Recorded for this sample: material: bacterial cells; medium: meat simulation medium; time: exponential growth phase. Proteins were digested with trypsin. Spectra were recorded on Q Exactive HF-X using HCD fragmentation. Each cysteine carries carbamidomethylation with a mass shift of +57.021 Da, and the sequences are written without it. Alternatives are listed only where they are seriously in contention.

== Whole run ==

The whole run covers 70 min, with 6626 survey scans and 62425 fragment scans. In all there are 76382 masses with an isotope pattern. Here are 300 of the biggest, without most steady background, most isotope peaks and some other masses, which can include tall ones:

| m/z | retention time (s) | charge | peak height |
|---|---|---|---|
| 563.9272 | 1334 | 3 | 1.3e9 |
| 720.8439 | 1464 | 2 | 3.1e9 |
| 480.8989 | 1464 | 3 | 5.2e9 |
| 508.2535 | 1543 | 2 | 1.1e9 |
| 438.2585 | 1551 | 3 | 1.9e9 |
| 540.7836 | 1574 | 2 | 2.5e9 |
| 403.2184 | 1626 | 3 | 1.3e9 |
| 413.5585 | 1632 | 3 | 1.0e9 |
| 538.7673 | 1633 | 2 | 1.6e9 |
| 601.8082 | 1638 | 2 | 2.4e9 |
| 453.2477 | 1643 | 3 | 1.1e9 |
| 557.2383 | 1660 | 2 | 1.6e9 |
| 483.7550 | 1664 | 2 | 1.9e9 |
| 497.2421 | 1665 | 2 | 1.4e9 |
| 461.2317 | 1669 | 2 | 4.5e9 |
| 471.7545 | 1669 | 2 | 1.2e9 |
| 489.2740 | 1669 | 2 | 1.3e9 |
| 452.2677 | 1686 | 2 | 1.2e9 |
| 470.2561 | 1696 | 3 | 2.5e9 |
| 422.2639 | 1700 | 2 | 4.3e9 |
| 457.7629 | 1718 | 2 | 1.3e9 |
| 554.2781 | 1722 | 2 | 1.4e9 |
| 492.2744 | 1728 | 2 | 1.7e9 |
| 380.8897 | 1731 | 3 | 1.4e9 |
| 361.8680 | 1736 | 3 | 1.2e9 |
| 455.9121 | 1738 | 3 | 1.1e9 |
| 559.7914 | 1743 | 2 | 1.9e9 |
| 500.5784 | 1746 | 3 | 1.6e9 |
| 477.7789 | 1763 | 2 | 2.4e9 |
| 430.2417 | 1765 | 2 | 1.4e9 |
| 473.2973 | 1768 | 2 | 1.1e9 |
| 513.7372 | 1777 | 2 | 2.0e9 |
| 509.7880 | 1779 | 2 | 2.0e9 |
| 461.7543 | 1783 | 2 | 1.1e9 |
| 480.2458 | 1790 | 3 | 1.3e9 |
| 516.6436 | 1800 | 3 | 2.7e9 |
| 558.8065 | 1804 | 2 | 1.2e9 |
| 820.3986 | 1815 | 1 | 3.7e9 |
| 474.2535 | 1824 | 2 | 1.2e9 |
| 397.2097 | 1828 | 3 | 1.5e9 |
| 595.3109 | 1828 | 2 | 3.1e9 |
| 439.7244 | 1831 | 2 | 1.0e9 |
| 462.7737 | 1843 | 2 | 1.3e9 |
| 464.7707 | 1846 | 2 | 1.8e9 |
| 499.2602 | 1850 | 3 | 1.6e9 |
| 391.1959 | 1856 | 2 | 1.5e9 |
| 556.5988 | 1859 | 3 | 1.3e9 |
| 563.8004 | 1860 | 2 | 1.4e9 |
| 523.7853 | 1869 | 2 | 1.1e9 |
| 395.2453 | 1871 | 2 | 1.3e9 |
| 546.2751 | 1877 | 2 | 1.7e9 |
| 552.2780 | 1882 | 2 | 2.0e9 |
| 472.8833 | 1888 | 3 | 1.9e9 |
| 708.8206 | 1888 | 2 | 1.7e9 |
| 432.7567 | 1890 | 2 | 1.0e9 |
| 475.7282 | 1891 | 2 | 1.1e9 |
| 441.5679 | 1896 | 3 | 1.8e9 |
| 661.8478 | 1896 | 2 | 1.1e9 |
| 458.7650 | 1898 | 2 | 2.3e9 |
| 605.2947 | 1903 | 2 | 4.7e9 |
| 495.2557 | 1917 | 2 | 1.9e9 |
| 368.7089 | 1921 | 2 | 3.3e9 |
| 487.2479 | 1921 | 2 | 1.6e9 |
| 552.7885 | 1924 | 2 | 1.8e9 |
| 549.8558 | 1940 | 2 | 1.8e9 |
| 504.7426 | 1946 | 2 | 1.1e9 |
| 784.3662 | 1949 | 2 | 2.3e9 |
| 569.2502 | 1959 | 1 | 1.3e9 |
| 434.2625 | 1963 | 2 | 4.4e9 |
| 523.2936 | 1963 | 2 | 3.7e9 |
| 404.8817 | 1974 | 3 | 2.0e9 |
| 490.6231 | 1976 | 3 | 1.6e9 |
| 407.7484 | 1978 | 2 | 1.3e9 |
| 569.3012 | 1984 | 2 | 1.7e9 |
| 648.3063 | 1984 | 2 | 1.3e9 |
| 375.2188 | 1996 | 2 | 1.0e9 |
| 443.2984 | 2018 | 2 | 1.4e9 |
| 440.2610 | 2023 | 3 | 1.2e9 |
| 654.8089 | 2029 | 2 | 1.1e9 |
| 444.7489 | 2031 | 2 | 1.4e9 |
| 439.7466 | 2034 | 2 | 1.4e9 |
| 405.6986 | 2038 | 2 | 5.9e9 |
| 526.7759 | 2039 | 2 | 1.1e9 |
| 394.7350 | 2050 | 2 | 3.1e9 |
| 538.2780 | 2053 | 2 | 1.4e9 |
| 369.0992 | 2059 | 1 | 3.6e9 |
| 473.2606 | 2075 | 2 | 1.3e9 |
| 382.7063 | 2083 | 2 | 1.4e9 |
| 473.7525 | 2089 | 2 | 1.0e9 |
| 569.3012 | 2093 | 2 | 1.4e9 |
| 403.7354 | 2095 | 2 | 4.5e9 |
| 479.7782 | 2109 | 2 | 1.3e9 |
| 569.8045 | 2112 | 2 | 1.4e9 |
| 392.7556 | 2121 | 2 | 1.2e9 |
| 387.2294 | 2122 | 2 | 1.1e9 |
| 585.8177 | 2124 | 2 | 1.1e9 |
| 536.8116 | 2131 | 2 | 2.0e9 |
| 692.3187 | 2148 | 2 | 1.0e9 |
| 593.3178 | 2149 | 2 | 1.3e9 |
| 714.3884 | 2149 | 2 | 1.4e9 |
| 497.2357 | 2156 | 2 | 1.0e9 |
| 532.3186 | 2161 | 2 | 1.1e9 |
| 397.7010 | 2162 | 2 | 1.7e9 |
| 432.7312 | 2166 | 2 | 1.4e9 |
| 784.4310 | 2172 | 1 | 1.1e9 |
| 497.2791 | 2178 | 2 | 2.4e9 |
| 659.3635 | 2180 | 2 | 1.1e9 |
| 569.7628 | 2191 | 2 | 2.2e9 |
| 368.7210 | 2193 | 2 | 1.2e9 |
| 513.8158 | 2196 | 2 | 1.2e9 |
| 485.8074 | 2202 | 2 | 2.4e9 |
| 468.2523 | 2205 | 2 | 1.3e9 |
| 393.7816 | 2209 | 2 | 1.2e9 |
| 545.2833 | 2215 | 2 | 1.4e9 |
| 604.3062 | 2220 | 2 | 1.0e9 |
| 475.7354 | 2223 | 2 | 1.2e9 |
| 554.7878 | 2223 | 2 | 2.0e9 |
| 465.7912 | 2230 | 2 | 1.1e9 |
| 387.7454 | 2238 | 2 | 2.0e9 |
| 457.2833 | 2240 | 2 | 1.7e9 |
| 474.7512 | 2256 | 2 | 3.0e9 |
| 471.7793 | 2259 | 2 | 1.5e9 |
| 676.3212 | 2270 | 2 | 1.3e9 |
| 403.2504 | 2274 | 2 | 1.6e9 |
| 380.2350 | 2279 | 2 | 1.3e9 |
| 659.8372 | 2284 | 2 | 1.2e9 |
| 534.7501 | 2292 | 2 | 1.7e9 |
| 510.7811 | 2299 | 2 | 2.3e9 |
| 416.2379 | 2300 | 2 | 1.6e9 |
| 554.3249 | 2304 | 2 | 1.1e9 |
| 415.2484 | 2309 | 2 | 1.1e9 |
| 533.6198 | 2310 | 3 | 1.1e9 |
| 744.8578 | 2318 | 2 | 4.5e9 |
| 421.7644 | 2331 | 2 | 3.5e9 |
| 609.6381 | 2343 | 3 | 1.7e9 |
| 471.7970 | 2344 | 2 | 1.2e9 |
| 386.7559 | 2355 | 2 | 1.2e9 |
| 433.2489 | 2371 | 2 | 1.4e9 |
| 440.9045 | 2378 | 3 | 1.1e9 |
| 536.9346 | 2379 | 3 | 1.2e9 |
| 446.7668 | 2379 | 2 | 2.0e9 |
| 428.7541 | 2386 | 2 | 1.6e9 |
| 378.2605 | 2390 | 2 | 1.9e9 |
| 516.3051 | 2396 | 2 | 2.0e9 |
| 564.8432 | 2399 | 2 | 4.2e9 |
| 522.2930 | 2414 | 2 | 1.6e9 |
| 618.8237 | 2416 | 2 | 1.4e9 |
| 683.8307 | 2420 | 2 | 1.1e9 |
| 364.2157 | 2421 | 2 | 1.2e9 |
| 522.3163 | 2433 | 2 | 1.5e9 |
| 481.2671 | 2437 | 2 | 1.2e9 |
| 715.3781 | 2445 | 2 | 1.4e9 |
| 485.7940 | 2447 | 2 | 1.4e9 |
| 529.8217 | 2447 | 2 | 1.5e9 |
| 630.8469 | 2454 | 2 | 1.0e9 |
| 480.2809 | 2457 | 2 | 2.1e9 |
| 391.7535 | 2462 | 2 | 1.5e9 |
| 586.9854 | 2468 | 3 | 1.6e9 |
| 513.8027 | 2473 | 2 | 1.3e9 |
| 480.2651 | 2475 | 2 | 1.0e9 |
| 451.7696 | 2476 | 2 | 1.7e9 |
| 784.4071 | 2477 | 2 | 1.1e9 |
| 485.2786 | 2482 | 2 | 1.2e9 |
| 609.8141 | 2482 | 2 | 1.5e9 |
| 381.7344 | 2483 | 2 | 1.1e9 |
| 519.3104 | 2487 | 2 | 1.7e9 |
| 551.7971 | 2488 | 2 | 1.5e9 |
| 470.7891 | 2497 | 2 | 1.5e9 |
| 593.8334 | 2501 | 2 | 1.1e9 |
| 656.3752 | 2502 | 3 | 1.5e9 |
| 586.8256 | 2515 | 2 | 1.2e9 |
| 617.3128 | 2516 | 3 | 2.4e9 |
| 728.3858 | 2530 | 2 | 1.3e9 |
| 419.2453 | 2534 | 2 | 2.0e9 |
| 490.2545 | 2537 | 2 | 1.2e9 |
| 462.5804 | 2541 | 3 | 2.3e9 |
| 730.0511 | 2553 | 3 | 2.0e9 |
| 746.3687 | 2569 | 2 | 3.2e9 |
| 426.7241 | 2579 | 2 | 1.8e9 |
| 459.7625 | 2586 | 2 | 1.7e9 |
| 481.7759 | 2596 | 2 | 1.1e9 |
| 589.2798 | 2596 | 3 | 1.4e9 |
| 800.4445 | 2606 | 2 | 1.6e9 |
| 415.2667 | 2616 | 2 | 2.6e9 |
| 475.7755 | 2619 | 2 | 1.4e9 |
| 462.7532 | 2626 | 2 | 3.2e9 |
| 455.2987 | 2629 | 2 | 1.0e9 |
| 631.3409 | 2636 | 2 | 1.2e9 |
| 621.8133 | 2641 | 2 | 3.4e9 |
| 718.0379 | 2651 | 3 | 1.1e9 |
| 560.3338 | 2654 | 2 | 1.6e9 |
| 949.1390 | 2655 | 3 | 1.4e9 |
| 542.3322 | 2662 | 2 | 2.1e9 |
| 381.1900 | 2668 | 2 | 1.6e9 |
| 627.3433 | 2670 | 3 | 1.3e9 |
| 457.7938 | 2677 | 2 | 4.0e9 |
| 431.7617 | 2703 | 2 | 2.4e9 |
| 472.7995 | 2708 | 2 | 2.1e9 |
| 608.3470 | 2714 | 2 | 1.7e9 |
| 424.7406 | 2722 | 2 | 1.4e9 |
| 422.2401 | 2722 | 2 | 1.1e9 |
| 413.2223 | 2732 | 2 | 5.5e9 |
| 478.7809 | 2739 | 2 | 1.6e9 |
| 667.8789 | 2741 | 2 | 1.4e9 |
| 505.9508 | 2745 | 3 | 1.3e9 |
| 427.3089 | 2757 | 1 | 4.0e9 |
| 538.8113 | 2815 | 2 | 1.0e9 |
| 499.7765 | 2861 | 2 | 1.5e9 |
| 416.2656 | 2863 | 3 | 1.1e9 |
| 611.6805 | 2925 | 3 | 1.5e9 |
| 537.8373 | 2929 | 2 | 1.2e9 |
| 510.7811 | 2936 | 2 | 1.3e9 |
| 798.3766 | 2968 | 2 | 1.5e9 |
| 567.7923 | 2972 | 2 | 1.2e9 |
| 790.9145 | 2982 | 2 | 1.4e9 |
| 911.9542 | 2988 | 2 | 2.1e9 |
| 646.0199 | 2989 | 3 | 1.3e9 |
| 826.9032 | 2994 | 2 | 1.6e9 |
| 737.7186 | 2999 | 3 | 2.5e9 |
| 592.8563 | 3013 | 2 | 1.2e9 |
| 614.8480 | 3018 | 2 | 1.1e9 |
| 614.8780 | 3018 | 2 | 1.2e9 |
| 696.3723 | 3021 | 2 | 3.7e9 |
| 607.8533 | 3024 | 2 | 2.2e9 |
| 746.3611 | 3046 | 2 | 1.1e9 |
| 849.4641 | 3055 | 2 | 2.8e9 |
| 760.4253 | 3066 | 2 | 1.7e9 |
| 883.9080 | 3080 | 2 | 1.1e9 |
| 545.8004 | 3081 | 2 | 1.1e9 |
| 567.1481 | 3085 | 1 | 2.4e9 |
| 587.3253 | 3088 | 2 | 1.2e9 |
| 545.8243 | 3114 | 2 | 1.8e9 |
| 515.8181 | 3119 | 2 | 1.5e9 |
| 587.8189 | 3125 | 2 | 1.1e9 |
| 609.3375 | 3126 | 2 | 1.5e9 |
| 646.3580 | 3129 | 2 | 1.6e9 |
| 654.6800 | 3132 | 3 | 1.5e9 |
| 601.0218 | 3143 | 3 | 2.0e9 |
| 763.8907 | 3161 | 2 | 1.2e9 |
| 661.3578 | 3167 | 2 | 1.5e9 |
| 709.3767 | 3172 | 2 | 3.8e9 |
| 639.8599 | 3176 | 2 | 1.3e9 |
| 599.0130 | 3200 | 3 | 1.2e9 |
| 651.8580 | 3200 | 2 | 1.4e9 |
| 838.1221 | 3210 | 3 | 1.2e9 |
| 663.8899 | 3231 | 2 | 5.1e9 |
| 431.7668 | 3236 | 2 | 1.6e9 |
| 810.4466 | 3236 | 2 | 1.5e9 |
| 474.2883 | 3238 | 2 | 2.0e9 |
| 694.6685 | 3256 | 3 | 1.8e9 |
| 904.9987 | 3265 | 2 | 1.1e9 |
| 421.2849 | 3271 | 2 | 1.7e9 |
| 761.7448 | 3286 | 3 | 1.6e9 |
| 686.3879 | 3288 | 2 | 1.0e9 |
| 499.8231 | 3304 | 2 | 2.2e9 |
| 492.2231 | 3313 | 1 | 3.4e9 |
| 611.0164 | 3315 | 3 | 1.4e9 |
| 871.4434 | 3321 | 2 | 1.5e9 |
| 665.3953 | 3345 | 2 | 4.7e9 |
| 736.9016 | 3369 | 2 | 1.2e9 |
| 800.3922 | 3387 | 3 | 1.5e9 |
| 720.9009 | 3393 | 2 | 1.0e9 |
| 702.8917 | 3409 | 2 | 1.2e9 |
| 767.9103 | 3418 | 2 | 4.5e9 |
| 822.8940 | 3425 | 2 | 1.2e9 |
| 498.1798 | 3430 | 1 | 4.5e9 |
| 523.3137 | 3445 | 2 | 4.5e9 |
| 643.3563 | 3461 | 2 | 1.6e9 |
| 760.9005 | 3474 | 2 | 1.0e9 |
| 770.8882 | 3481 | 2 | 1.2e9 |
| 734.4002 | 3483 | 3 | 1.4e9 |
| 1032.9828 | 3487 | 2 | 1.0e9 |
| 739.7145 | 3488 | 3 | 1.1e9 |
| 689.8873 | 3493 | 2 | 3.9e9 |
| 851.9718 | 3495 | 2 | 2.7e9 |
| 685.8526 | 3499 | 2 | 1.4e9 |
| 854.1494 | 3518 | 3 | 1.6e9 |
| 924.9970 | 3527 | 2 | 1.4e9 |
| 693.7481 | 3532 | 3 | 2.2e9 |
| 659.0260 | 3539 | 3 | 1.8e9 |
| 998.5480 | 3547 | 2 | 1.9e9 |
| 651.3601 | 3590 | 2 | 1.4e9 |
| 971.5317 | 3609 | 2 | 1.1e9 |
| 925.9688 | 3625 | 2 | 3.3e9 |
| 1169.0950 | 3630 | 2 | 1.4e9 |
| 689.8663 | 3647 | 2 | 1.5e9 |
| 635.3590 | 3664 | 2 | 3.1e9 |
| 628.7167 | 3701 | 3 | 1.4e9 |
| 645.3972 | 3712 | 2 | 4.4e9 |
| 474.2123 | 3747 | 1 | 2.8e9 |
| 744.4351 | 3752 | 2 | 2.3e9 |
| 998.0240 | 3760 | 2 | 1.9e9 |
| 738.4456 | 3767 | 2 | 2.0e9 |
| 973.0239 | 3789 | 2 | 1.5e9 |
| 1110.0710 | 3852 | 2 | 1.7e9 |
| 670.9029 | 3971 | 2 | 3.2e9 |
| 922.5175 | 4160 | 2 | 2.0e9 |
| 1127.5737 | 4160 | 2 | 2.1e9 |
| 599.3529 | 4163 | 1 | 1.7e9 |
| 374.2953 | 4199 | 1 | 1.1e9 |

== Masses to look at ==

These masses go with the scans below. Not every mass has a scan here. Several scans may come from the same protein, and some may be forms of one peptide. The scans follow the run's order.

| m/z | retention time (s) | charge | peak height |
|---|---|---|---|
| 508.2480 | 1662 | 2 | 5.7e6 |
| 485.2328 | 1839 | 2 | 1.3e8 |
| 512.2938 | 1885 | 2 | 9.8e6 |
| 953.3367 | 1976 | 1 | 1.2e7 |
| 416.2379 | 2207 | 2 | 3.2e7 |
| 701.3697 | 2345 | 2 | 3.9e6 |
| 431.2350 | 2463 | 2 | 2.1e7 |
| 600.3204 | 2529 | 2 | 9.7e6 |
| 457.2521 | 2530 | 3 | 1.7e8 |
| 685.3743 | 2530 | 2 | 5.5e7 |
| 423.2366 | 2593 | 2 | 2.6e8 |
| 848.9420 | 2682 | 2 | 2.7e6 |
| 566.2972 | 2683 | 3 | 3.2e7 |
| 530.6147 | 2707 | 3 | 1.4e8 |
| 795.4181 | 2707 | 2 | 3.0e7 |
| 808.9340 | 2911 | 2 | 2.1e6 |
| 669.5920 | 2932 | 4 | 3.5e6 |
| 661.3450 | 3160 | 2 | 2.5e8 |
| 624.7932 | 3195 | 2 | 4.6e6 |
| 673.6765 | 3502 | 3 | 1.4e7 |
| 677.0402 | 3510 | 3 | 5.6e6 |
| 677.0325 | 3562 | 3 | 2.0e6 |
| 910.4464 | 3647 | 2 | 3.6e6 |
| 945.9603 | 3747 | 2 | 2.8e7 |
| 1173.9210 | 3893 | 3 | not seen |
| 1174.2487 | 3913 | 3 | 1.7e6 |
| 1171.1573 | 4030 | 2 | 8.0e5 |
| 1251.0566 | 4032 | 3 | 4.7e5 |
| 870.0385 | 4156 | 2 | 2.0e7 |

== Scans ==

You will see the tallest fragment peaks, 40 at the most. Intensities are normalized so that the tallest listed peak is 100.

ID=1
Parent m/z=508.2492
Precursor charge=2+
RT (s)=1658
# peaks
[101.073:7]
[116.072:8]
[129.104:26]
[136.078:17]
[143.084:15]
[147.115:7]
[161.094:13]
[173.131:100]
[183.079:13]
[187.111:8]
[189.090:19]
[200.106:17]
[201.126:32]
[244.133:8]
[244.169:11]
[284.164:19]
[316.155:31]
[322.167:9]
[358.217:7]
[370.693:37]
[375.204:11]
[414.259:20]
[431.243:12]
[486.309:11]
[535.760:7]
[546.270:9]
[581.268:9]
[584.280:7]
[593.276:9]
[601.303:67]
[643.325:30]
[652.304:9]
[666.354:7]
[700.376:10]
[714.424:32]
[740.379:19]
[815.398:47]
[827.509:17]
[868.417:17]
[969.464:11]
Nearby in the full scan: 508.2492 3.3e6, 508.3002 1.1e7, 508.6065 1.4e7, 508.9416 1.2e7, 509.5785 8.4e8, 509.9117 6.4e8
Call: LSYAASM[Oxidation]EK
Probability correct: 99%
What each peak is: y1 at 147.115, y5 at 581.268, y6 at 652.304, b2 at 201.126, a2 at 173.131, Y immonium at 136.078

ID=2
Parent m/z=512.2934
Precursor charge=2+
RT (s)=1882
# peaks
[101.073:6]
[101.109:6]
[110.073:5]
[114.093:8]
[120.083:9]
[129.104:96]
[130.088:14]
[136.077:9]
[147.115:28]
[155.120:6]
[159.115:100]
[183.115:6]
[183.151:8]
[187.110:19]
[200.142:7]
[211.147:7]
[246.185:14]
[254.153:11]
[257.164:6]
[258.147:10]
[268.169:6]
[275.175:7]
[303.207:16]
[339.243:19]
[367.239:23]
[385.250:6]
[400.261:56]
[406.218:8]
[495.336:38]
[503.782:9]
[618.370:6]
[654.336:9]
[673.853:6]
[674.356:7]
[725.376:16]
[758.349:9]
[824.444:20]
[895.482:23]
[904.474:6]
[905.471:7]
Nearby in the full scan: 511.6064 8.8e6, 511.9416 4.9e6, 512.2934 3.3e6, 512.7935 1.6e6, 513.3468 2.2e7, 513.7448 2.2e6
Call: KAVATFMQK
Probability correct: 99%
What each peak is: y1 at 147.115, y2 at 275.175, y3 at 406.218, y5 at 654.336, y6 at 725.376, y7 at 824.444, y8 at 895.482, b2 at 200.142, b6 at 618.370, y1-H2O at 129.104, y1-NH3 at 130.088, y2-H2O at 257.164, y2-NH3 at 258.147, b2-NH3 at 183.115, a1 at 101.109, p-NH3(2+) at 503.782, Q immonium at 101.073, F immonium at 120.083

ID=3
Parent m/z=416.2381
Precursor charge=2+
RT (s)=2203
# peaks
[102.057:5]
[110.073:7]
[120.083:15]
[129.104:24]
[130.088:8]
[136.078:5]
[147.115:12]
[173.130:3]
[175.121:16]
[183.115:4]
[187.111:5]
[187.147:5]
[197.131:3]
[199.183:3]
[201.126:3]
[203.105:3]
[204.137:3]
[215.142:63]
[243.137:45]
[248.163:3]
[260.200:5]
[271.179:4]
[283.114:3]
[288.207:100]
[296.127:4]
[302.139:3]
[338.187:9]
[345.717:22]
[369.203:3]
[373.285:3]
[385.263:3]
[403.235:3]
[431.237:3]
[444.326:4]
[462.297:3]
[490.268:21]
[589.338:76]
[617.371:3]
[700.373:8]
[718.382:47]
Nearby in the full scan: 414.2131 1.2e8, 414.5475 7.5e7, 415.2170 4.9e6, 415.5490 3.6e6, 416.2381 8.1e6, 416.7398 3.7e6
Call: IEVSDIR
Probability correct: 99%
What each peak is: y1 at 175.121, y2 at 288.207, y3 at 403.235, y4 at 490.268, y5 at 589.338, y6 at 718.382, b2 at 243.137, y2-NH3 at 271.179, y6-H2O at 700.373, a2 at 215.142, internal VS at 187.111, internal VSD at 302.139, E immonium at 102.057

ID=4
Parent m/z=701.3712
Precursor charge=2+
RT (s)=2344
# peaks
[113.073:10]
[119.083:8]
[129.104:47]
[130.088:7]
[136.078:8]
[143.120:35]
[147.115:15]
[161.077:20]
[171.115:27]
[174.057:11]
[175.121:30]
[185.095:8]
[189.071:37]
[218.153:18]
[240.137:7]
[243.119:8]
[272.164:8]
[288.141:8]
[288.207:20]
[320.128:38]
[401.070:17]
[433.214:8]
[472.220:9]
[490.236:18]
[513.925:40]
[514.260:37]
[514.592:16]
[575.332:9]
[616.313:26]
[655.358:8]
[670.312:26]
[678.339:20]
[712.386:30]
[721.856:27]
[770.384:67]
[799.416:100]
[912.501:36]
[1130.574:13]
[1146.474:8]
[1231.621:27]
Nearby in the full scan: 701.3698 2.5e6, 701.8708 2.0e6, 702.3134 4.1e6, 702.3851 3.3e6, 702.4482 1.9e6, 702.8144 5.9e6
Call: AVTW[Dioxidation]ISGTEHIR
Probability correct: 90%
What each peak is: y1 at 175.121, y2 at 288.207, y5 at 655.358, y6 at 712.386, y7 at 799.416, y8 at 912.501, y9 at 1130.574, y10 at 1231.621, y10(2+) at 616.313, b2 at 171.115, b3 at 272.164, b4 at 490.236, b4-H2O at 472.220, a2 at 143.120, internal TW[Dioxidation] at 320.128, internal TW[Dioxidation]I at 433.214

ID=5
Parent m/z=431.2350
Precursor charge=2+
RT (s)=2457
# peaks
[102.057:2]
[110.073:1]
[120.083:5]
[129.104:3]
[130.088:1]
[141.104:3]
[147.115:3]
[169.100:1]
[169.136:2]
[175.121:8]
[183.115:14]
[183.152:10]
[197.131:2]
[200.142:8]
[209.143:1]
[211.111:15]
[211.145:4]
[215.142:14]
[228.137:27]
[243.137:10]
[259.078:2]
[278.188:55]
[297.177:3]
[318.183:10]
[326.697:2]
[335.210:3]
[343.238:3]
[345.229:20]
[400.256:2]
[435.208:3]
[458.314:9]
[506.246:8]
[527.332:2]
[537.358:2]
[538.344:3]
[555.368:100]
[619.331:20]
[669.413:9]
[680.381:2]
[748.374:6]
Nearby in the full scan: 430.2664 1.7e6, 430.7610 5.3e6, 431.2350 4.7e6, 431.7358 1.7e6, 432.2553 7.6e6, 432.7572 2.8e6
Call: LELAMER
Probability correct: 70%
Also possible: LEIAMER, probability 30%
Mass alone cannot separate the I and L versions.
What each peak is (first sequence): y1 at 175.121, y3 at 435.208, y4 at 506.246, y5 at 619.331, y6 at 748.374, b2 at 243.137, a2 at 215.142, E immonium at 102.057

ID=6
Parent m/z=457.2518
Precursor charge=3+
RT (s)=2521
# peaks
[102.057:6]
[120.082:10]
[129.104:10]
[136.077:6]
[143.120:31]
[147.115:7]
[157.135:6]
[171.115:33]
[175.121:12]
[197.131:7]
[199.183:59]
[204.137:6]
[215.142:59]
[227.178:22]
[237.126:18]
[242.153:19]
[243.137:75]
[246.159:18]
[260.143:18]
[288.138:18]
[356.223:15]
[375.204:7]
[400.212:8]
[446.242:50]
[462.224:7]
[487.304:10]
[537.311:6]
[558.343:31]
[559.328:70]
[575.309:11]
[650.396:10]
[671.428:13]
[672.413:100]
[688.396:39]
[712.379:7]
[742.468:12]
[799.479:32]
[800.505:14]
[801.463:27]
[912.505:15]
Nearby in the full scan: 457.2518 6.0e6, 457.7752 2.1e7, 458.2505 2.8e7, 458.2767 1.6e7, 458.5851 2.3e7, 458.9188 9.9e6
Relative to scan 4, this peptide measures about 31.99 Da lighter. The peaks in common include scan 4's b2, y1, y6 and y8.
Call: AVTWISGTEHIR
Probability correct: 90%
What each peak is: y1 at 175.121, y6 at 712.379, y7(2+) at 400.212, y8 at 912.505, b2 at 171.115, a2 at 143.120, E immonium at 102.057
Likely interfering peptide: LEIIAEAR (2+, m/z 457.78): b2 at 243.137, y2 at 246.159, b3 at 356.223, y3 at 375.204, y4 at 446.242, y5 at 559.328, y6 at 672.413

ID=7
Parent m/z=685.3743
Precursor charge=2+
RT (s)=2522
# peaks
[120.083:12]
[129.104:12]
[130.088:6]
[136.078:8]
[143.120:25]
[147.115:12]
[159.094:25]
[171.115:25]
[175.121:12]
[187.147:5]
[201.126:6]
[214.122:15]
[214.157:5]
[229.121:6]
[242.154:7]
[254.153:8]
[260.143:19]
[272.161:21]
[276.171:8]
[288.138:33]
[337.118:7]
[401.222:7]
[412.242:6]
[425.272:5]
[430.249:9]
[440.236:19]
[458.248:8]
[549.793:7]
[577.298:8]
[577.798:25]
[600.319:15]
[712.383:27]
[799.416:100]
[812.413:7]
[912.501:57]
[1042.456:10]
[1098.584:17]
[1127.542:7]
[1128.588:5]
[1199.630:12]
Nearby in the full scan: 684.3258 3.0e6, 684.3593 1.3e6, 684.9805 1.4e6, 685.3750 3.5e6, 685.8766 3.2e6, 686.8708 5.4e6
The same neutral mass as scan 6, at another charge and at about the same time. Shared peaks include that scan's b2, y1, y6 and y8.
Call: AVTWISGTEHIR
Probability correct: 99%
What each peak is: y1 at 175.121, y3 at 425.272, y6 at 712.383, y7 at 799.416, y8 at 912.501, y9 at 1098.584, y9(2+) at 549.793, y10 at 1199.630, y10(2+) at 600.319, b2 at 171.115, b3 at 272.161, b4 at 458.248, b3-H2O at 254.153, b4-H2O at 440.236, a2 at 143.120, a4 at 430.249, internal VT at 201.126, internal TW-CO at 260.143, internal TW at 288.138, internal TWI at 401.222, W immonium at 159.094

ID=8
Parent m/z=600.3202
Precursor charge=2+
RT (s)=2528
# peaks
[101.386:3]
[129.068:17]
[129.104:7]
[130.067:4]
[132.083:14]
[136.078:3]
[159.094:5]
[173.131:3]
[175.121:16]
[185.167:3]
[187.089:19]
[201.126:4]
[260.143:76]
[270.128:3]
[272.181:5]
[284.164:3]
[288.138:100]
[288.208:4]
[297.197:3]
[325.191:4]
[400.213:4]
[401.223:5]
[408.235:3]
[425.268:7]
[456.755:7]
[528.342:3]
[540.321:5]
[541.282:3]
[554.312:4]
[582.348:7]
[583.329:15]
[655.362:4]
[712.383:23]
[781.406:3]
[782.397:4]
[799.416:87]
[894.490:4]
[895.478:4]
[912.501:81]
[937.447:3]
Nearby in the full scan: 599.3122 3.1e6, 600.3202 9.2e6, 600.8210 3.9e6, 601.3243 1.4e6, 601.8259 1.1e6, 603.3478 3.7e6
Compared with scan 6, the neutral mass is about 170.11 Da lighter. The two peak together, so the shorter may have broken off the longer in the ion source. Recurring here: scan 6's y1, y6, y7(2+) and y8.
Call: TWISGTEHIR
Probability correct: 99%
What each peak is: y1 at 175.121, y2 at 288.208, y3 at 425.268, y4 at 554.312, y5 at 655.362, y6 at 712.383, y7 at 799.416, y7(2+) at 400.213, y8 at 912.501, y8(2+) at 456.755, b2 at 288.138, b3 at 401.223, y7-H2O at 781.406, y7-NH3 at 782.397, y8-H2O at 894.490, y8-NH3 at 895.478, y9-NH3(2+) at 541.282, b2-H2O at 270.128, a2 at 260.143, internal IS-CO at 173.131, internal IS at 201.126, W immonium at 159.094

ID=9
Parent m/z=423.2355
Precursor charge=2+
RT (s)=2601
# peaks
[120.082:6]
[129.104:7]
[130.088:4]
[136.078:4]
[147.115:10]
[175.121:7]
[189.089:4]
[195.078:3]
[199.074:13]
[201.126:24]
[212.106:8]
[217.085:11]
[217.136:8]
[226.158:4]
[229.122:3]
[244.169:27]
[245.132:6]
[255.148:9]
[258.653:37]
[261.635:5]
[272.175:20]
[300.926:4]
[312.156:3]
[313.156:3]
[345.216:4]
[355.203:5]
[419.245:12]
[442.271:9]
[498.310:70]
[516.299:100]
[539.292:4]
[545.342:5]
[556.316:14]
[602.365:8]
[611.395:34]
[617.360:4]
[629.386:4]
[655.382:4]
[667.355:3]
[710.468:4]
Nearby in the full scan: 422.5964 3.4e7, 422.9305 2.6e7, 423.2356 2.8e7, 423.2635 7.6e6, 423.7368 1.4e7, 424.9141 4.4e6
Call: ESIPFPR
Probability correct: 99%
What each peak is: y1 at 175.121, y2 at 272.175, y3 at 419.245, y4 at 516.299, y4(2+) at 258.653, y5 at 629.386, b2 at 217.085, y2-NH3 at 255.148, b2-H2O at 199.074, b3-H2O at 312.156, a2 at 189.089, internal SI at 201.126, internal PF-CO at 217.136, internal PF at 245.132, F immonium at 120.082
Likely interfering peptide: RLIDIVNPTPK (3+, m/z 422.60): y1 at 147.115, y2 at 244.169, y3 at 345.216, y4 at 442.271, b4 at 498.310, y5 at 556.316, b5 at 611.395, y6 at 655.382, b6 at 710.468

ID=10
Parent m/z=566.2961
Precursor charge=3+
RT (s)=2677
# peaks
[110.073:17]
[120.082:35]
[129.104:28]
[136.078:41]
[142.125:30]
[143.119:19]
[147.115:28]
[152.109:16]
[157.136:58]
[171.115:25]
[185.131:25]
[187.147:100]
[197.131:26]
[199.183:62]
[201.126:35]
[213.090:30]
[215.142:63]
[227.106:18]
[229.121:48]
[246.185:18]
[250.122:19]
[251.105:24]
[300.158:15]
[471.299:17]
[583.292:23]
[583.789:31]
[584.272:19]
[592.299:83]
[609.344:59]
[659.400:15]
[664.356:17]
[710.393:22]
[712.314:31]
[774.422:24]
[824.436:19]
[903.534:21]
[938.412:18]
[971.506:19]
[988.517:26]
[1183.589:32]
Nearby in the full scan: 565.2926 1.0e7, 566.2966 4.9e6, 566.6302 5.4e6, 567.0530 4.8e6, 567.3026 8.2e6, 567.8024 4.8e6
Call: LTLGEPDFNTPEHVK
Probability correct: 99%
What each peak is: y1 at 147.115, y2 at 246.185, y5 at 609.344, y6 at 710.393, y7 at 824.436, y8 at 971.506, y10 at 1183.589, y10(2+) at 592.299, b2 at 215.142, y1-H2O at 129.104, y10-H2O(2+) at 583.292, y10-NH3(2+) at 583.789, b2-H2O at 197.131, a2 at 187.147, internal LG-CO at 143.119, internal LG at 171.115, internal PD at 213.090, internal EP at 227.106, internal LGE at 300.158, H immonium at 110.073, F immonium at 120.082

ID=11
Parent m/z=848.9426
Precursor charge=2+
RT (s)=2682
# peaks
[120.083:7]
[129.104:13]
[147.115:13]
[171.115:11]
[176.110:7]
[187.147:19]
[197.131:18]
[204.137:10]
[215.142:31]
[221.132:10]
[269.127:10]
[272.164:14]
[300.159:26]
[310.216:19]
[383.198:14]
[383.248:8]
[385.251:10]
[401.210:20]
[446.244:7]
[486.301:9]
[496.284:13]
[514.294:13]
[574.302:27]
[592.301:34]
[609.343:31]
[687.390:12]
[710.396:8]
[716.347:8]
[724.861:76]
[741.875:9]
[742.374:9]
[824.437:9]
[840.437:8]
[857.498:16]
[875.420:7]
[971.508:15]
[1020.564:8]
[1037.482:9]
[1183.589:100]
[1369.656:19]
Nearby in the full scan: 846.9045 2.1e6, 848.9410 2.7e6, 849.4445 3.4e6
The same neutral mass as scan 10, in a different charge state and at about the same time. Shared peaks include scan 10's b2, y1, y5, y6, y7, y8, y10 and y10(2+).
Call: LTLGEPDFNTPEHVK
Probability correct: 99%
What each peak is: y1 at 147.115, y3 at 383.248, y5 at 609.343, y6 at 710.396, y7 at 824.437, y8 at 971.508, y10 at 1183.589, y10(2+) at 592.301, y12 at 1369.656, y13(2+) at 741.875, b2 at 215.142, b4 at 385.251, b5 at 514.294, y1-H2O at 129.104, b2-H2O at 197.131, b3-H2O at 310.216, b5-H2O at 496.284, a2 at 187.147, a5 at 486.301, p-NH3(2+) at 840.437, internal LG at 171.115, internal TLG at 272.164, internal LGE at 300.159, internal TLGE at 401.210, F immonium at 120.083, y13(2+)+i at 742.374
Likely interfering peptide: FTPGNCYGLIGANGAGK (2+, m/z 848.92): y2 at 204.137, y5 at 446.244, y7 at 574.302, y8 at 687.390, y10 at 857.498, y11 at 1020.564

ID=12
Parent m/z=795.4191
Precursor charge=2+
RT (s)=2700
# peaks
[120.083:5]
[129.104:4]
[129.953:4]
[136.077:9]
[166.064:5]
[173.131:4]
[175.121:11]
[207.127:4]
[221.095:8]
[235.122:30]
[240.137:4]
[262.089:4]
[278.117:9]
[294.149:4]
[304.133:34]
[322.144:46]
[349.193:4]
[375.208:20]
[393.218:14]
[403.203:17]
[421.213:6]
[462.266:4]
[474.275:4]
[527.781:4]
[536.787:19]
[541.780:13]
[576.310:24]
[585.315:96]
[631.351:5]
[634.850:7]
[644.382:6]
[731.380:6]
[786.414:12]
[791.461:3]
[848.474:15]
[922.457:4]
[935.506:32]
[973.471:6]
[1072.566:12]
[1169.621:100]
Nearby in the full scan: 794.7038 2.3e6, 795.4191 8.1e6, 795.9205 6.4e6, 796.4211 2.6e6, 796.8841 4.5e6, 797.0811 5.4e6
Call: YGTVPHSGFGLGLER
Probability correct: 99%
What each peak is: y1 at 175.121, y4 at 474.275, y6 at 644.382, y8 at 848.474, y9 at 935.506, y10 at 1072.566, y10(2+) at 536.787, y11 at 1169.621, y11(2+) at 585.315, y12(2+) at 634.850, b2 at 221.095, b3 at 322.144, b4 at 421.213, y10-H2O(2+) at 527.781, y11-H2O(2+) at 576.310, b3-H2O at 304.133, b4-H2O at 403.203, a3 at 294.149, a4 at 393.218, p-H2O(2+) at 786.414, internal PH-CO at 207.127, internal PH at 235.122, internal GFGL at 375.208, F immonium at 120.083, Y immonium at 136.077

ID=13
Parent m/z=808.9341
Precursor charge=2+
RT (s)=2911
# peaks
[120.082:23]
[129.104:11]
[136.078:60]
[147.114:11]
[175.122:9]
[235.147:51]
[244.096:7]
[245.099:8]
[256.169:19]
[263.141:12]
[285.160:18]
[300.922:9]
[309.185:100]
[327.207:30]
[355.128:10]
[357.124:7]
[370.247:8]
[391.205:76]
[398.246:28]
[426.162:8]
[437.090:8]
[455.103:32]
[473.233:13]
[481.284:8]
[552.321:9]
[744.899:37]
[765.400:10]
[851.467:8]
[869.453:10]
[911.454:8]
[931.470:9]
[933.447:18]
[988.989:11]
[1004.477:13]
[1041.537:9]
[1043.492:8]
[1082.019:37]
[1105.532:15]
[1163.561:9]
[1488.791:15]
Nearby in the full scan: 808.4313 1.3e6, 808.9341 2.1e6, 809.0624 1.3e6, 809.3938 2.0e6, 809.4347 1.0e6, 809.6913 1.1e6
Call: AAIAALTAGADDALPM[Oxidation]K as its M+1 isotope
Probability correct: 98%
What each peak is: y1 at 147.114, y3 at 391.205, y9 at 933.447, y10 at 1004.477, y11 at 1105.532, b3 at 256.169, b4 at 327.207, b5 at 398.246, b12 at 1041.537, y1-H2O at 129.104, y9-CH4SO at 869.453, a5 at 370.247, internal GAD at 244.096

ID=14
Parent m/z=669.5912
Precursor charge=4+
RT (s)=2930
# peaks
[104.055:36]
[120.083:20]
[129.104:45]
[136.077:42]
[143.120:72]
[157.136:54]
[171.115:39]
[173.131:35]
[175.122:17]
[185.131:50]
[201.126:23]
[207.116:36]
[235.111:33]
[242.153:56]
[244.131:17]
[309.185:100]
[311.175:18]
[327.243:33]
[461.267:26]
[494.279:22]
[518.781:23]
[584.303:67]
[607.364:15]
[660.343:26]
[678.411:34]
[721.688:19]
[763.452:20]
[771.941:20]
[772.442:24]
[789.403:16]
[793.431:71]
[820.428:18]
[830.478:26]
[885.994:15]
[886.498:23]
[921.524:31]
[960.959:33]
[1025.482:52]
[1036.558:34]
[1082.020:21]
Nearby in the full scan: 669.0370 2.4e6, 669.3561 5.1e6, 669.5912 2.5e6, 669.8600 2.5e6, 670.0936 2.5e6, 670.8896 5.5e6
Call: LAGISAIENNDSHYTGMAGDLELRK
Probability correct: 90%
What each peak is: y7 at 830.478, y14(2+) at 789.403, y17(2+) at 960.959, y18(2+) at 1025.482, y19(2+) at 1082.020, y19(3+) at 721.688, b2 at 185.131, b3 at 242.153, y1-H2O at 129.104, a2 at 157.136, M immonium at 104.055, Y immonium at 136.077

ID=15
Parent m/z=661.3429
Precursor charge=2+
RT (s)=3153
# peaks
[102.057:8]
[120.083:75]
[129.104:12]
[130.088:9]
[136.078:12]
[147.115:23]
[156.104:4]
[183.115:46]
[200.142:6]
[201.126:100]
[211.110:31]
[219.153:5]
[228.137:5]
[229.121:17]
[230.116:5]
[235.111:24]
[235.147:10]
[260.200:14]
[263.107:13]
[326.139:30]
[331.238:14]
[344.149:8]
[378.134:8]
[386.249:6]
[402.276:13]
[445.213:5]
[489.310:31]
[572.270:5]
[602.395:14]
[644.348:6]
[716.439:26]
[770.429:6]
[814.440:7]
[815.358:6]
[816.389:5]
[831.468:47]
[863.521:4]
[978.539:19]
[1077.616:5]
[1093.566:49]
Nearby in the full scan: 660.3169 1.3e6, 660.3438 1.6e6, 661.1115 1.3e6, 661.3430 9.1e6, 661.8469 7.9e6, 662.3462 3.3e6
Call: EVDFDNLSAAIK
Probability correct: 99%
What each peak is: y1 at 147.115, y2 at 260.200, y3 at 331.238, y4 at 402.276, y5 at 489.310, y6 at 602.395, y7 at 716.439, y8 at 831.468, y9 at 978.539, y10 at 1093.566, b2 at 229.121, b3 at 344.149, y1-H2O at 129.104, y1-NH3 at 130.088, y8-NH3 at 814.440, b2-H2O at 211.110, b3-H2O at 326.139, a1 at 102.057, a2 at 201.126, internal NL-CO at 200.142, internal NL at 228.137, internal SAA at 230.116, internal DF-CO at 235.111, internal DF at 263.107, internal DFD at 378.134, F immonium at 120.083

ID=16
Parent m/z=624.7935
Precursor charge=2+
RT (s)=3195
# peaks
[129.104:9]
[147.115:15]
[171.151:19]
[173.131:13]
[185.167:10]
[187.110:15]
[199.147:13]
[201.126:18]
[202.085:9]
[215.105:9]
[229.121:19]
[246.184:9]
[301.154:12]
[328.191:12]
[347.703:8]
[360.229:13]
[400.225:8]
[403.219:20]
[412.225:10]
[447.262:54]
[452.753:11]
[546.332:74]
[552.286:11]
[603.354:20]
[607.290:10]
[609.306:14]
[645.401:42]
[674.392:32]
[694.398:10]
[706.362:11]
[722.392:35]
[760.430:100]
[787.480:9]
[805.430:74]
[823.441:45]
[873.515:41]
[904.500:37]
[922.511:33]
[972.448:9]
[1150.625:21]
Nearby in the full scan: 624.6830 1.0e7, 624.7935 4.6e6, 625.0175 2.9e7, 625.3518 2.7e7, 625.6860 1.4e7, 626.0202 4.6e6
Call: TPDYMFEFAK
Probability correct: 60%
What each peak is: y1 at 147.115, y2-NH3 at 201.126

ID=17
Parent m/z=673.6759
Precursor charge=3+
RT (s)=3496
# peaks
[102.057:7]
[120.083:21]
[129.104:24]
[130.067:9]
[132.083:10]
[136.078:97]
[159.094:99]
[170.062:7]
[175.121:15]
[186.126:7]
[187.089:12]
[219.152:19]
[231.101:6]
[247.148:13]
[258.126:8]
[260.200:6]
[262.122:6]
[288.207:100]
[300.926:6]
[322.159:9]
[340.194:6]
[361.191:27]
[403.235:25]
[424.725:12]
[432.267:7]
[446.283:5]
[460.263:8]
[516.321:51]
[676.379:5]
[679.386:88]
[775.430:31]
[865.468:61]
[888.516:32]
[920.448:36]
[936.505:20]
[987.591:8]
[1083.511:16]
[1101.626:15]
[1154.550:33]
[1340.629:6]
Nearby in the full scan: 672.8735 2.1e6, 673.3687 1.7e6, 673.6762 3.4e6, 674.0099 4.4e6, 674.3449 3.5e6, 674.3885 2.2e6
Call: KFGLTEEDYAWYLDLR
Probability correct: 99%
What each peak is: y1 at 175.121, y2 at 288.207, y3 at 403.235, y4 at 516.321, y5 at 679.386, y5(2+) at 340.194, y6 at 865.468, y7 at 936.505, b4 at 446.283, b6 at 676.379, b8 at 920.448, b9 at 1083.511, b10 at 1154.550, b11 at 1340.629, y6-NH3(2+) at 424.725, internal TE at 231.101, internal AW at 258.126, E immonium at 102.057, F immonium at 120.083, Y immonium at 136.078, W immonium at 159.094
Likely interfering peptide: VFNVLGETIDLK (2+, m/z 674.39): b2 at 247.148, y2 at 260.200, b3 at 361.191, b4 at 460.263, y7 at 775.430, y8 at 888.516, y9 at 987.591, y10 at 1101.626

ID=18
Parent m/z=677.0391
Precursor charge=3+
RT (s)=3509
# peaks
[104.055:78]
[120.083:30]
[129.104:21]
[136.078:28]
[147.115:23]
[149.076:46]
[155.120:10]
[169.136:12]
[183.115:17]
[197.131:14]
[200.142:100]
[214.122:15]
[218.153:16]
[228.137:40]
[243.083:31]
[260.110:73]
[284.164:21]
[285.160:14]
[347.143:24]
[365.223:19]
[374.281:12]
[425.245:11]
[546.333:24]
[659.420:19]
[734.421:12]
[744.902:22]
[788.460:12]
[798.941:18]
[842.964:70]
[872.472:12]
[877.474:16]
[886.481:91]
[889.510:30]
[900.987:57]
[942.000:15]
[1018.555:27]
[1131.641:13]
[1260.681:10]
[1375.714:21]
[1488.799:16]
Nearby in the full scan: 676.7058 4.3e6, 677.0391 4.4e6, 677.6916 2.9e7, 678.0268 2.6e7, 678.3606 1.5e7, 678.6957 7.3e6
Call: NLGFEIARPNGAFYIFAK as its M+1 isotope
Probability correct: 90%
What each peak is: y1 at 147.115, y2 at 218.153, y3 at 365.223, y3(2+) at 183.115, y13(2+) at 734.421, y14(2+) at 798.941, y15(2+) at 872.472, y16(2+) at 900.987, b2 at 228.137, b3 at 285.160, y1-H2O at 129.104, a2 at 200.142, F immonium at 120.083, Y immonium at 136.078

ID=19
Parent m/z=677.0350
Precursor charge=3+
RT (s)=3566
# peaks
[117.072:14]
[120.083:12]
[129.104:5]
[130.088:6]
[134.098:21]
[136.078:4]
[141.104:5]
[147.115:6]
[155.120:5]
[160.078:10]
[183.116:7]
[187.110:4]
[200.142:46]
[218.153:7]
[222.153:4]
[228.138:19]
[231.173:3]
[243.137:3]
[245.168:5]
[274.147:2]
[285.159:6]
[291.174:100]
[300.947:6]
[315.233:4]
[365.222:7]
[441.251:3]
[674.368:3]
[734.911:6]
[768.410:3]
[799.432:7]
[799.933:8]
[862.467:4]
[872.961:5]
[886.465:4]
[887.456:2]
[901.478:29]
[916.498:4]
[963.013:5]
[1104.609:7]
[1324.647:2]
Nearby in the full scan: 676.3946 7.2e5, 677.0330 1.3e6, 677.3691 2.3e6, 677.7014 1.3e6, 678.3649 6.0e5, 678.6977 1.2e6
Call: NLGFEIARPN[Deamidated]GAFYIFAK
Probability correct: 95%
What each peak is: y1 at 147.115, y2 at 218.153, y3 at 365.222, y3(2+) at 183.116, y8 at 916.498, y13(2+) at 734.911, y14(2+) at 799.432, y15(2+) at 872.961, y16(2+) at 901.478, b2 at 228.138, b3 at 285.159, b6 at 674.368, y1-H2O at 129.104, y1-NH3 at 130.088, a2 at 200.142, internal EI at 243.137, F immonium at 120.083, Y immonium at 136.078, y14(2+)+i at 799.933

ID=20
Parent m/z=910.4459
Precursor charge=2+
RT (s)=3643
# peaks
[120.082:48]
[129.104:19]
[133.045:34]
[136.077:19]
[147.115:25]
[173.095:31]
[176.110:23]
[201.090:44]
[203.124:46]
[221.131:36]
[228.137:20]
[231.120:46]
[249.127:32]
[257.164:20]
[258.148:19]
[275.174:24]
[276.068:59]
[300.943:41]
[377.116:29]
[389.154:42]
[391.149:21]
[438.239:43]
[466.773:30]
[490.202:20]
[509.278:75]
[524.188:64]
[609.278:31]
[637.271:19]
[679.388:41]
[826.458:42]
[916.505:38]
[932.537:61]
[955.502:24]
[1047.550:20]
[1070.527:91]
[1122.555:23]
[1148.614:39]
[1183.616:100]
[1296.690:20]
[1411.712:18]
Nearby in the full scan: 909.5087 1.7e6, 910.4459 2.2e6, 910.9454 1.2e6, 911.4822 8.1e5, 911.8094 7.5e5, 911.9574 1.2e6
Call: FTCDILDEFGIAYQK
Probability correct: 99%
What each peak is: y1 at 147.115, y2 at 275.174, y3 at 438.239, y4 at 509.278, y6 at 679.388, y7 at 826.458, y8 at 955.502, y9 at 1070.527, y10 at 1183.616, y11 at 1296.690, y12 at 1411.712, b2 at 249.127, b4 at 524.188, b5 at 637.271, y1-H2O at 129.104, y2-H2O at 257.164, y2-NH3 at 258.148, b3-H2O at 391.149, a2 at 221.131, a5 at 609.278, internal CD at 276.068, internal TCD at 377.116, internal CDI at 389.154, internal TCDI at 490.202, F immonium at 120.082, C(cam) immonium at 133.045, Y immonium at 136.077

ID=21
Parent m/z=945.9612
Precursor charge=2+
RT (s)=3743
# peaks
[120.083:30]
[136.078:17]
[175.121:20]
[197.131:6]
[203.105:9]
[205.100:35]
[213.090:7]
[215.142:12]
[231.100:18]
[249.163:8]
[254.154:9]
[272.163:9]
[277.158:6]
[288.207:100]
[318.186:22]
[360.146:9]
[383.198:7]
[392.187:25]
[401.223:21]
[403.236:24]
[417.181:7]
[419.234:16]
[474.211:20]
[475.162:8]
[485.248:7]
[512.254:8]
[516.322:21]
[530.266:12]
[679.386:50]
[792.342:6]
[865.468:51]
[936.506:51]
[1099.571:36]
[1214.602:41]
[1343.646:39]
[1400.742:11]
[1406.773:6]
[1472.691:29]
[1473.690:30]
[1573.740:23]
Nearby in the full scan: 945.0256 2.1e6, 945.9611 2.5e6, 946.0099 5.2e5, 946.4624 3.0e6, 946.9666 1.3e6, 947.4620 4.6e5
Compared with scan 17, this peptide measures about 128.10 Da lighter. Shared peaks include that scan's y1, y2, y3, y4, y5, y6 and y7. Moved by the same mass: that scan's b4 to 318.186 (b3 here).
Call: FGLTEEDYAWYLDLR
Probability correct: 99%
What each peak is: y1 at 175.121, y2 at 288.207, y3 at 403.236, y4 at 516.322, y5 at 679.386, y6 at 865.468, y7 at 936.506, y8 at 1099.571, y9 at 1214.602, y10 at 1343.646, y11 at 1472.691, y12 at 1573.740, b2 at 205.100, b3 at 318.186, b4 at 419.234, b4-H2O at 401.223, b5-H2O at 530.266, internal LT-H2O at 197.131, internal TE-CO at 203.105, internal TE-H2O at 213.090, internal LT at 215.142, internal TE at 231.100, internal YL-CO at 249.163, internal GLT-H2O at 254.154, internal GLT at 272.163, internal YL at 277.158, internal TEE at 360.146, internal YLD at 392.187, F immonium at 120.083, Y immonium at 136.078, y11+i at 1473.690

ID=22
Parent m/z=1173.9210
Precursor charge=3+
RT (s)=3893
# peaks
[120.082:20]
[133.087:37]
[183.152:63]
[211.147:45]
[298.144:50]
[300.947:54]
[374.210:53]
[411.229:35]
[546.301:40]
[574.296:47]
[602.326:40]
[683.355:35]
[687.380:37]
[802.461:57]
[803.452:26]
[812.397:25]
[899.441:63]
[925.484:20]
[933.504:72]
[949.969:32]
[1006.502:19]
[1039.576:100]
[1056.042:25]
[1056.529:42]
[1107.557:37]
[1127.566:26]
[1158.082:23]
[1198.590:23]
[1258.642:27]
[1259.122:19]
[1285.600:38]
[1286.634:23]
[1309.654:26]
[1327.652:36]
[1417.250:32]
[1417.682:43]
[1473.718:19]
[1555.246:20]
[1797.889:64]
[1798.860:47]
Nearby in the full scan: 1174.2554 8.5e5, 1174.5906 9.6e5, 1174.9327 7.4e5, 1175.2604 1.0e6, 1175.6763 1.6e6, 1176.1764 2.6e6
Call: AEPIYIDTTSNGFVLTPEMIEAAMLEHGDQVK
Probability correct: 99%
What each peak is: y5 at 546.301, y6 at 683.355, y7 at 812.397, y8 at 925.484, y9 at 1056.529, y10 at 1127.566, y11 at 1198.590, y12 at 1327.652, y16 at 1797.889, y16(2+) at 899.441, y17(2+) at 949.969, y18(2+) at 1006.502, y19(2+) at 1056.042, y21(2+) at 1158.082, y23(2+) at 1258.642, y27(2+) at 1473.718, y28(2+) at 1555.246, b3 at 298.144, b4 at 411.229, b5 at 574.296, b6 at 687.380, y12-H2O at 1309.654, internal PIY at 374.210, internal PIYID at 602.326, F immonium at 120.082

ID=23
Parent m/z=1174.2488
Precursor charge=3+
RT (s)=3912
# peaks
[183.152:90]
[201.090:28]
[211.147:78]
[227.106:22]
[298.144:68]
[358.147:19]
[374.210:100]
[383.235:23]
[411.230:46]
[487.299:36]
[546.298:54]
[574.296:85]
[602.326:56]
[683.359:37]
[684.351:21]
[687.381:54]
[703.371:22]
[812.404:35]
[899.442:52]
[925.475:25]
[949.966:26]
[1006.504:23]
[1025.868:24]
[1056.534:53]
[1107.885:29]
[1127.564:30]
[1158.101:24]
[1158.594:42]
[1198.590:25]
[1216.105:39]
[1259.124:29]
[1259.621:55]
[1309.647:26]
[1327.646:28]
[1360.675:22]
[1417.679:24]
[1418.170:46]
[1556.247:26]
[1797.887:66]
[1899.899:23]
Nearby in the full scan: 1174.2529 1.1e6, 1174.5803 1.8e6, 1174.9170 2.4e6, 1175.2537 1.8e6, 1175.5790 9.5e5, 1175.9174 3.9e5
Relative to scan 22, the neutral mass is about 0.98 Da heavier. Recurring here: that scan's y10, y11, y12, y16, y16(2+), y17(2+), y18(2+) and y21(2+). Shifted by that mass, divided by the ion's charge: that scan's y23(2+) to 1259.124.
Call: AEPIYIDTTSN[Deamidated]GFVLTPEMIEAAMLEHGDQVK
Probability correct: 90%
What each peak is: y5 at 546.298, y6 at 683.359, y7 at 812.404, y8 at 925.475, y9 at 1056.534, y10 at 1127.564, y11 at 1198.590, y12 at 1327.646, y16 at 1797.887, y16(2+) at 899.442, y17(2+) at 949.966, y18(2+) at 1006.504, y21(2+) at 1158.101, y23(2+) at 1259.124, y24(2+) at 1309.647, y26(2+) at 1417.679, b2 at 201.090, b3 at 298.144, b4 at 411.230, b5 at 574.296, b6 at 687.381, a4 at 383.235, internal PI-CO at 183.152, internal PI at 211.147, internal EP at 227.106, internal PEM at 358.147, internal PIYI at 487.299, internal PIYID at 602.326, y21(2+)+i at 1158.594, y23(2+)+i at 1259.621, y26(2+)+i at 1418.170

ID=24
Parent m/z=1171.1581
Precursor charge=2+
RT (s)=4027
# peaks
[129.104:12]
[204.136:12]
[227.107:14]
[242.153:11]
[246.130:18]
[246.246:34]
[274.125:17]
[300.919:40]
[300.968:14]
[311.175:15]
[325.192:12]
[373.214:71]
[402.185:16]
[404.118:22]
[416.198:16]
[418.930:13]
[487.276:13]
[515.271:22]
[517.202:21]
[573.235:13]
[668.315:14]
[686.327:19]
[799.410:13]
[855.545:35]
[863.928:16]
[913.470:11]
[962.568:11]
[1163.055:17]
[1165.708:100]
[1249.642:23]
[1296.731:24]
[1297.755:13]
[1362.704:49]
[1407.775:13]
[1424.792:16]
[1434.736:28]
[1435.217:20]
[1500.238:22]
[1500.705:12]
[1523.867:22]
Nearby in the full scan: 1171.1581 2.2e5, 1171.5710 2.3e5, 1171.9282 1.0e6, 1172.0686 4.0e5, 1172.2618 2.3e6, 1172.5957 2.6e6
Call: GMDSLLSIVQMPGGVPVATVAIGK as its M+1 isotope
Probability correct: 90%
What each peak is: y2 at 204.136, y9 at 855.545, y13 at 1165.708, y14 at 1296.731, y15 at 1424.792, y16 at 1523.867, y1-H2O at 129.104, y15-NH3 at 1407.775, b7-H2O at 686.327, b8-H2O at 799.410, internal AIG at 242.153, internal PGGV at 311.175

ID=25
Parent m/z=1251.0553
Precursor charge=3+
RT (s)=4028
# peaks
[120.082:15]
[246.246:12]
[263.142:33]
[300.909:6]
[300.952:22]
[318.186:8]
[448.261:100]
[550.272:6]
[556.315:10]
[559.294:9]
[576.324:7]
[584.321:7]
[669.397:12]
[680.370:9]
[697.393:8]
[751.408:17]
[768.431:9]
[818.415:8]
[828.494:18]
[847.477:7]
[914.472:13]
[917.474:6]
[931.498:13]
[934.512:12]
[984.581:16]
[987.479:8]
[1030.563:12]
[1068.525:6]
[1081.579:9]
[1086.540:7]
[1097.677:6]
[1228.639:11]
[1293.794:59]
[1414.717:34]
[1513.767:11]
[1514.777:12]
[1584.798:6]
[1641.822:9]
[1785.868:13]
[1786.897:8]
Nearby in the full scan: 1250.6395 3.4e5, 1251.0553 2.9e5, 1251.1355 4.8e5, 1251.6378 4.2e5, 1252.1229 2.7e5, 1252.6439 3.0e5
Call: ASGLQVIIAGAGGAAHLPGMVAAQTTLPVIGVPIESAALK as its M+1 isotope
Probability correct: 60%
What each peak is: y8 at 828.494, y10 at 984.581, y11 at 1097.677, y13 at 1293.794, b6 at 556.315, b7 at 669.397

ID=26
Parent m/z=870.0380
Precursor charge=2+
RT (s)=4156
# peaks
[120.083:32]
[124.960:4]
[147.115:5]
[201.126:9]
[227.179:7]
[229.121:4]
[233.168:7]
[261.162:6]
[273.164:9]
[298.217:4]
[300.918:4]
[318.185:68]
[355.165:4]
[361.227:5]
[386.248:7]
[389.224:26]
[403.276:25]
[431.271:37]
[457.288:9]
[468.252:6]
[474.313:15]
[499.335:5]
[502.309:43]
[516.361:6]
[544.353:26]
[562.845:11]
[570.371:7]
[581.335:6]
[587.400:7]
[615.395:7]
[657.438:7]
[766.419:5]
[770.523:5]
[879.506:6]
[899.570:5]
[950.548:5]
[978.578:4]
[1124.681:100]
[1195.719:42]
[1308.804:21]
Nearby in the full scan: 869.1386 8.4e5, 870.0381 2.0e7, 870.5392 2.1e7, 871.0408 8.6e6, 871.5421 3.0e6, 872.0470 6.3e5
Call: IGFILAPQELIGQIVK
Probability correct: 99%
What each peak is: y1 at 147.115, y6 at 657.438, y7 at 770.523, y8 at 899.570, y10 at 1124.681, y10(2+) at 562.845, y12 at 1308.804, b3 at 318.185, b4 at 431.271, b5 at 544.353, b6 at 615.395, b11 at 1195.719, a4 at 403.276, a5 at 516.361, a6 at 587.400, internal IL at 227.179, internal FI-CO at 233.168, internal FI at 261.162, internal ILA at 298.217, internal PQE at 355.165, internal PQEL at 468.252, internal PQELI at 581.335, F immonium at 120.083

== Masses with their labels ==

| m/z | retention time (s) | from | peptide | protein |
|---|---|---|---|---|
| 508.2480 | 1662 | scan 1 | LSYAASM[Oxidation]EK | Aminotransferase (A0AAW9K0T9) |
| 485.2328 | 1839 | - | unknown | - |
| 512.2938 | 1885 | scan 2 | KAVATFMQK | Aminotransferase (A0AAW9K0T9) |
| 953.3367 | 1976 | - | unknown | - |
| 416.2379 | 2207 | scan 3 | IEVSDIR | Aminotransferase (A0AAW9K0T9) |
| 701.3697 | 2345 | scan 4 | AVTW[Dioxidation]ISGTEHIR | asnS |
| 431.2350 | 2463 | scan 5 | LELAMER (I or L uncertain) | Aminotransferase (A0AAW9K0T9) |
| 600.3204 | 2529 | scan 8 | TWISGTEHIR | asnS |
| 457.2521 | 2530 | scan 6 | AVTWISGTEHIR | asnS |
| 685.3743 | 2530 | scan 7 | AVTWISGTEHIR | asnS |
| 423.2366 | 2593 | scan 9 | ESIPFPR | asnS |
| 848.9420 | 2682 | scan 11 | LTLGEPDFNTPEHVK | Aminotransferase (A0AAW9K0T9) |
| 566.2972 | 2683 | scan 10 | LTLGEPDFNTPEHVK | Aminotransferase (A0AAW9K0T9) |
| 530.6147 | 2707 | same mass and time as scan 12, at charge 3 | YGTVPHSGFGLGLER | asnS |
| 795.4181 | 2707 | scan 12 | YGTVPHSGFGLGLER | asnS |
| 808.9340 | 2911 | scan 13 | AAIAALTAGADDALPM[Oxidation]K as its M+1 isotope | Aminotransferase (A0AAW9K0T9) |
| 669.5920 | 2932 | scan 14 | LAGISAIENNDSHYTGMAGDLELRK | Aminotransferase (A0AAW9K0T9) |
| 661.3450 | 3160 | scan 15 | EVDFDNLSAAIK | asnS |
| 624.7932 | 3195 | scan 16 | TPDYMFEFAK (uncertain) | purE, if the peptide is right |
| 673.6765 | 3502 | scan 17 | KFGLTEEDYAWYLDLR | asnS |
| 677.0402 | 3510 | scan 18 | NLGFEIARPNGAFYIFAK as its M+1 isotope | Aminotransferase (A0AAW9K0T9) |
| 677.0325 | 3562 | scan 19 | NLGFEIARPN[Deamidated]GAFYIFAK | Aminotransferase (A0AAW9K0T9) |
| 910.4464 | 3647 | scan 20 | FTCDILDEFGIAYQK | purE |
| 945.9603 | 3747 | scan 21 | FGLTEEDYAWYLDLR | asnS |
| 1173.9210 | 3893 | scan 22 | AEPIYIDTTSNGFVLTPEMIEAAMLEHGDQVK | Aminotransferase (A0AAW9K0T9) |
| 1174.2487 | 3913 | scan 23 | AEPIYIDTTSN[Deamidated]GFVLTPEMIEAAMLEHGDQVK | Aminotransferase (A0AAW9K0T9) |
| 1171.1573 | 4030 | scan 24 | GMDSLLSIVQMPGGVPVATVAIGK as its M+1 isotope | purE |
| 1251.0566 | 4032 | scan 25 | ASGLQVIIAGAGGAAHLPGMVAAQTTLPVIGVPIESAALK as its M+1 isotope (uncertain) | purE, if the peptide is right |
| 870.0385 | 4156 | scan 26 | IGFILAPQELIGQIVK | Aminotransferase (A0AAW9K0T9) |

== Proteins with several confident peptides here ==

- Scans 1, 2, 3, 5, 10, 11, 13, 14, 18, 19, 22, 23 and 26: 10 peptides of Aminotransferase (RAK27_07415, A0AAW9K0T9). These scans cover residues 15-21, 36-83, 138-169, 246-261, 277-293, 309-326 and 366-381 of its 393 residues.
- Scans 4, 6, 7, 8, 9, 12, 15, 17 and 21: 7 peptides of Asparagine--tRNA ligase (asnS, A0AAW9KA48). These scans cover residues 363-390 and 392-425 of its 432 residues.
- Scans 20 and 24: 2 peptides of N5-carboxyaminoimidazole ribonucleotide mutase (purE, A0AAW9JYD0). These scans cover residues 20-34 and 95-118 of its 162 residues. Scans 16 and 25 may belong here too.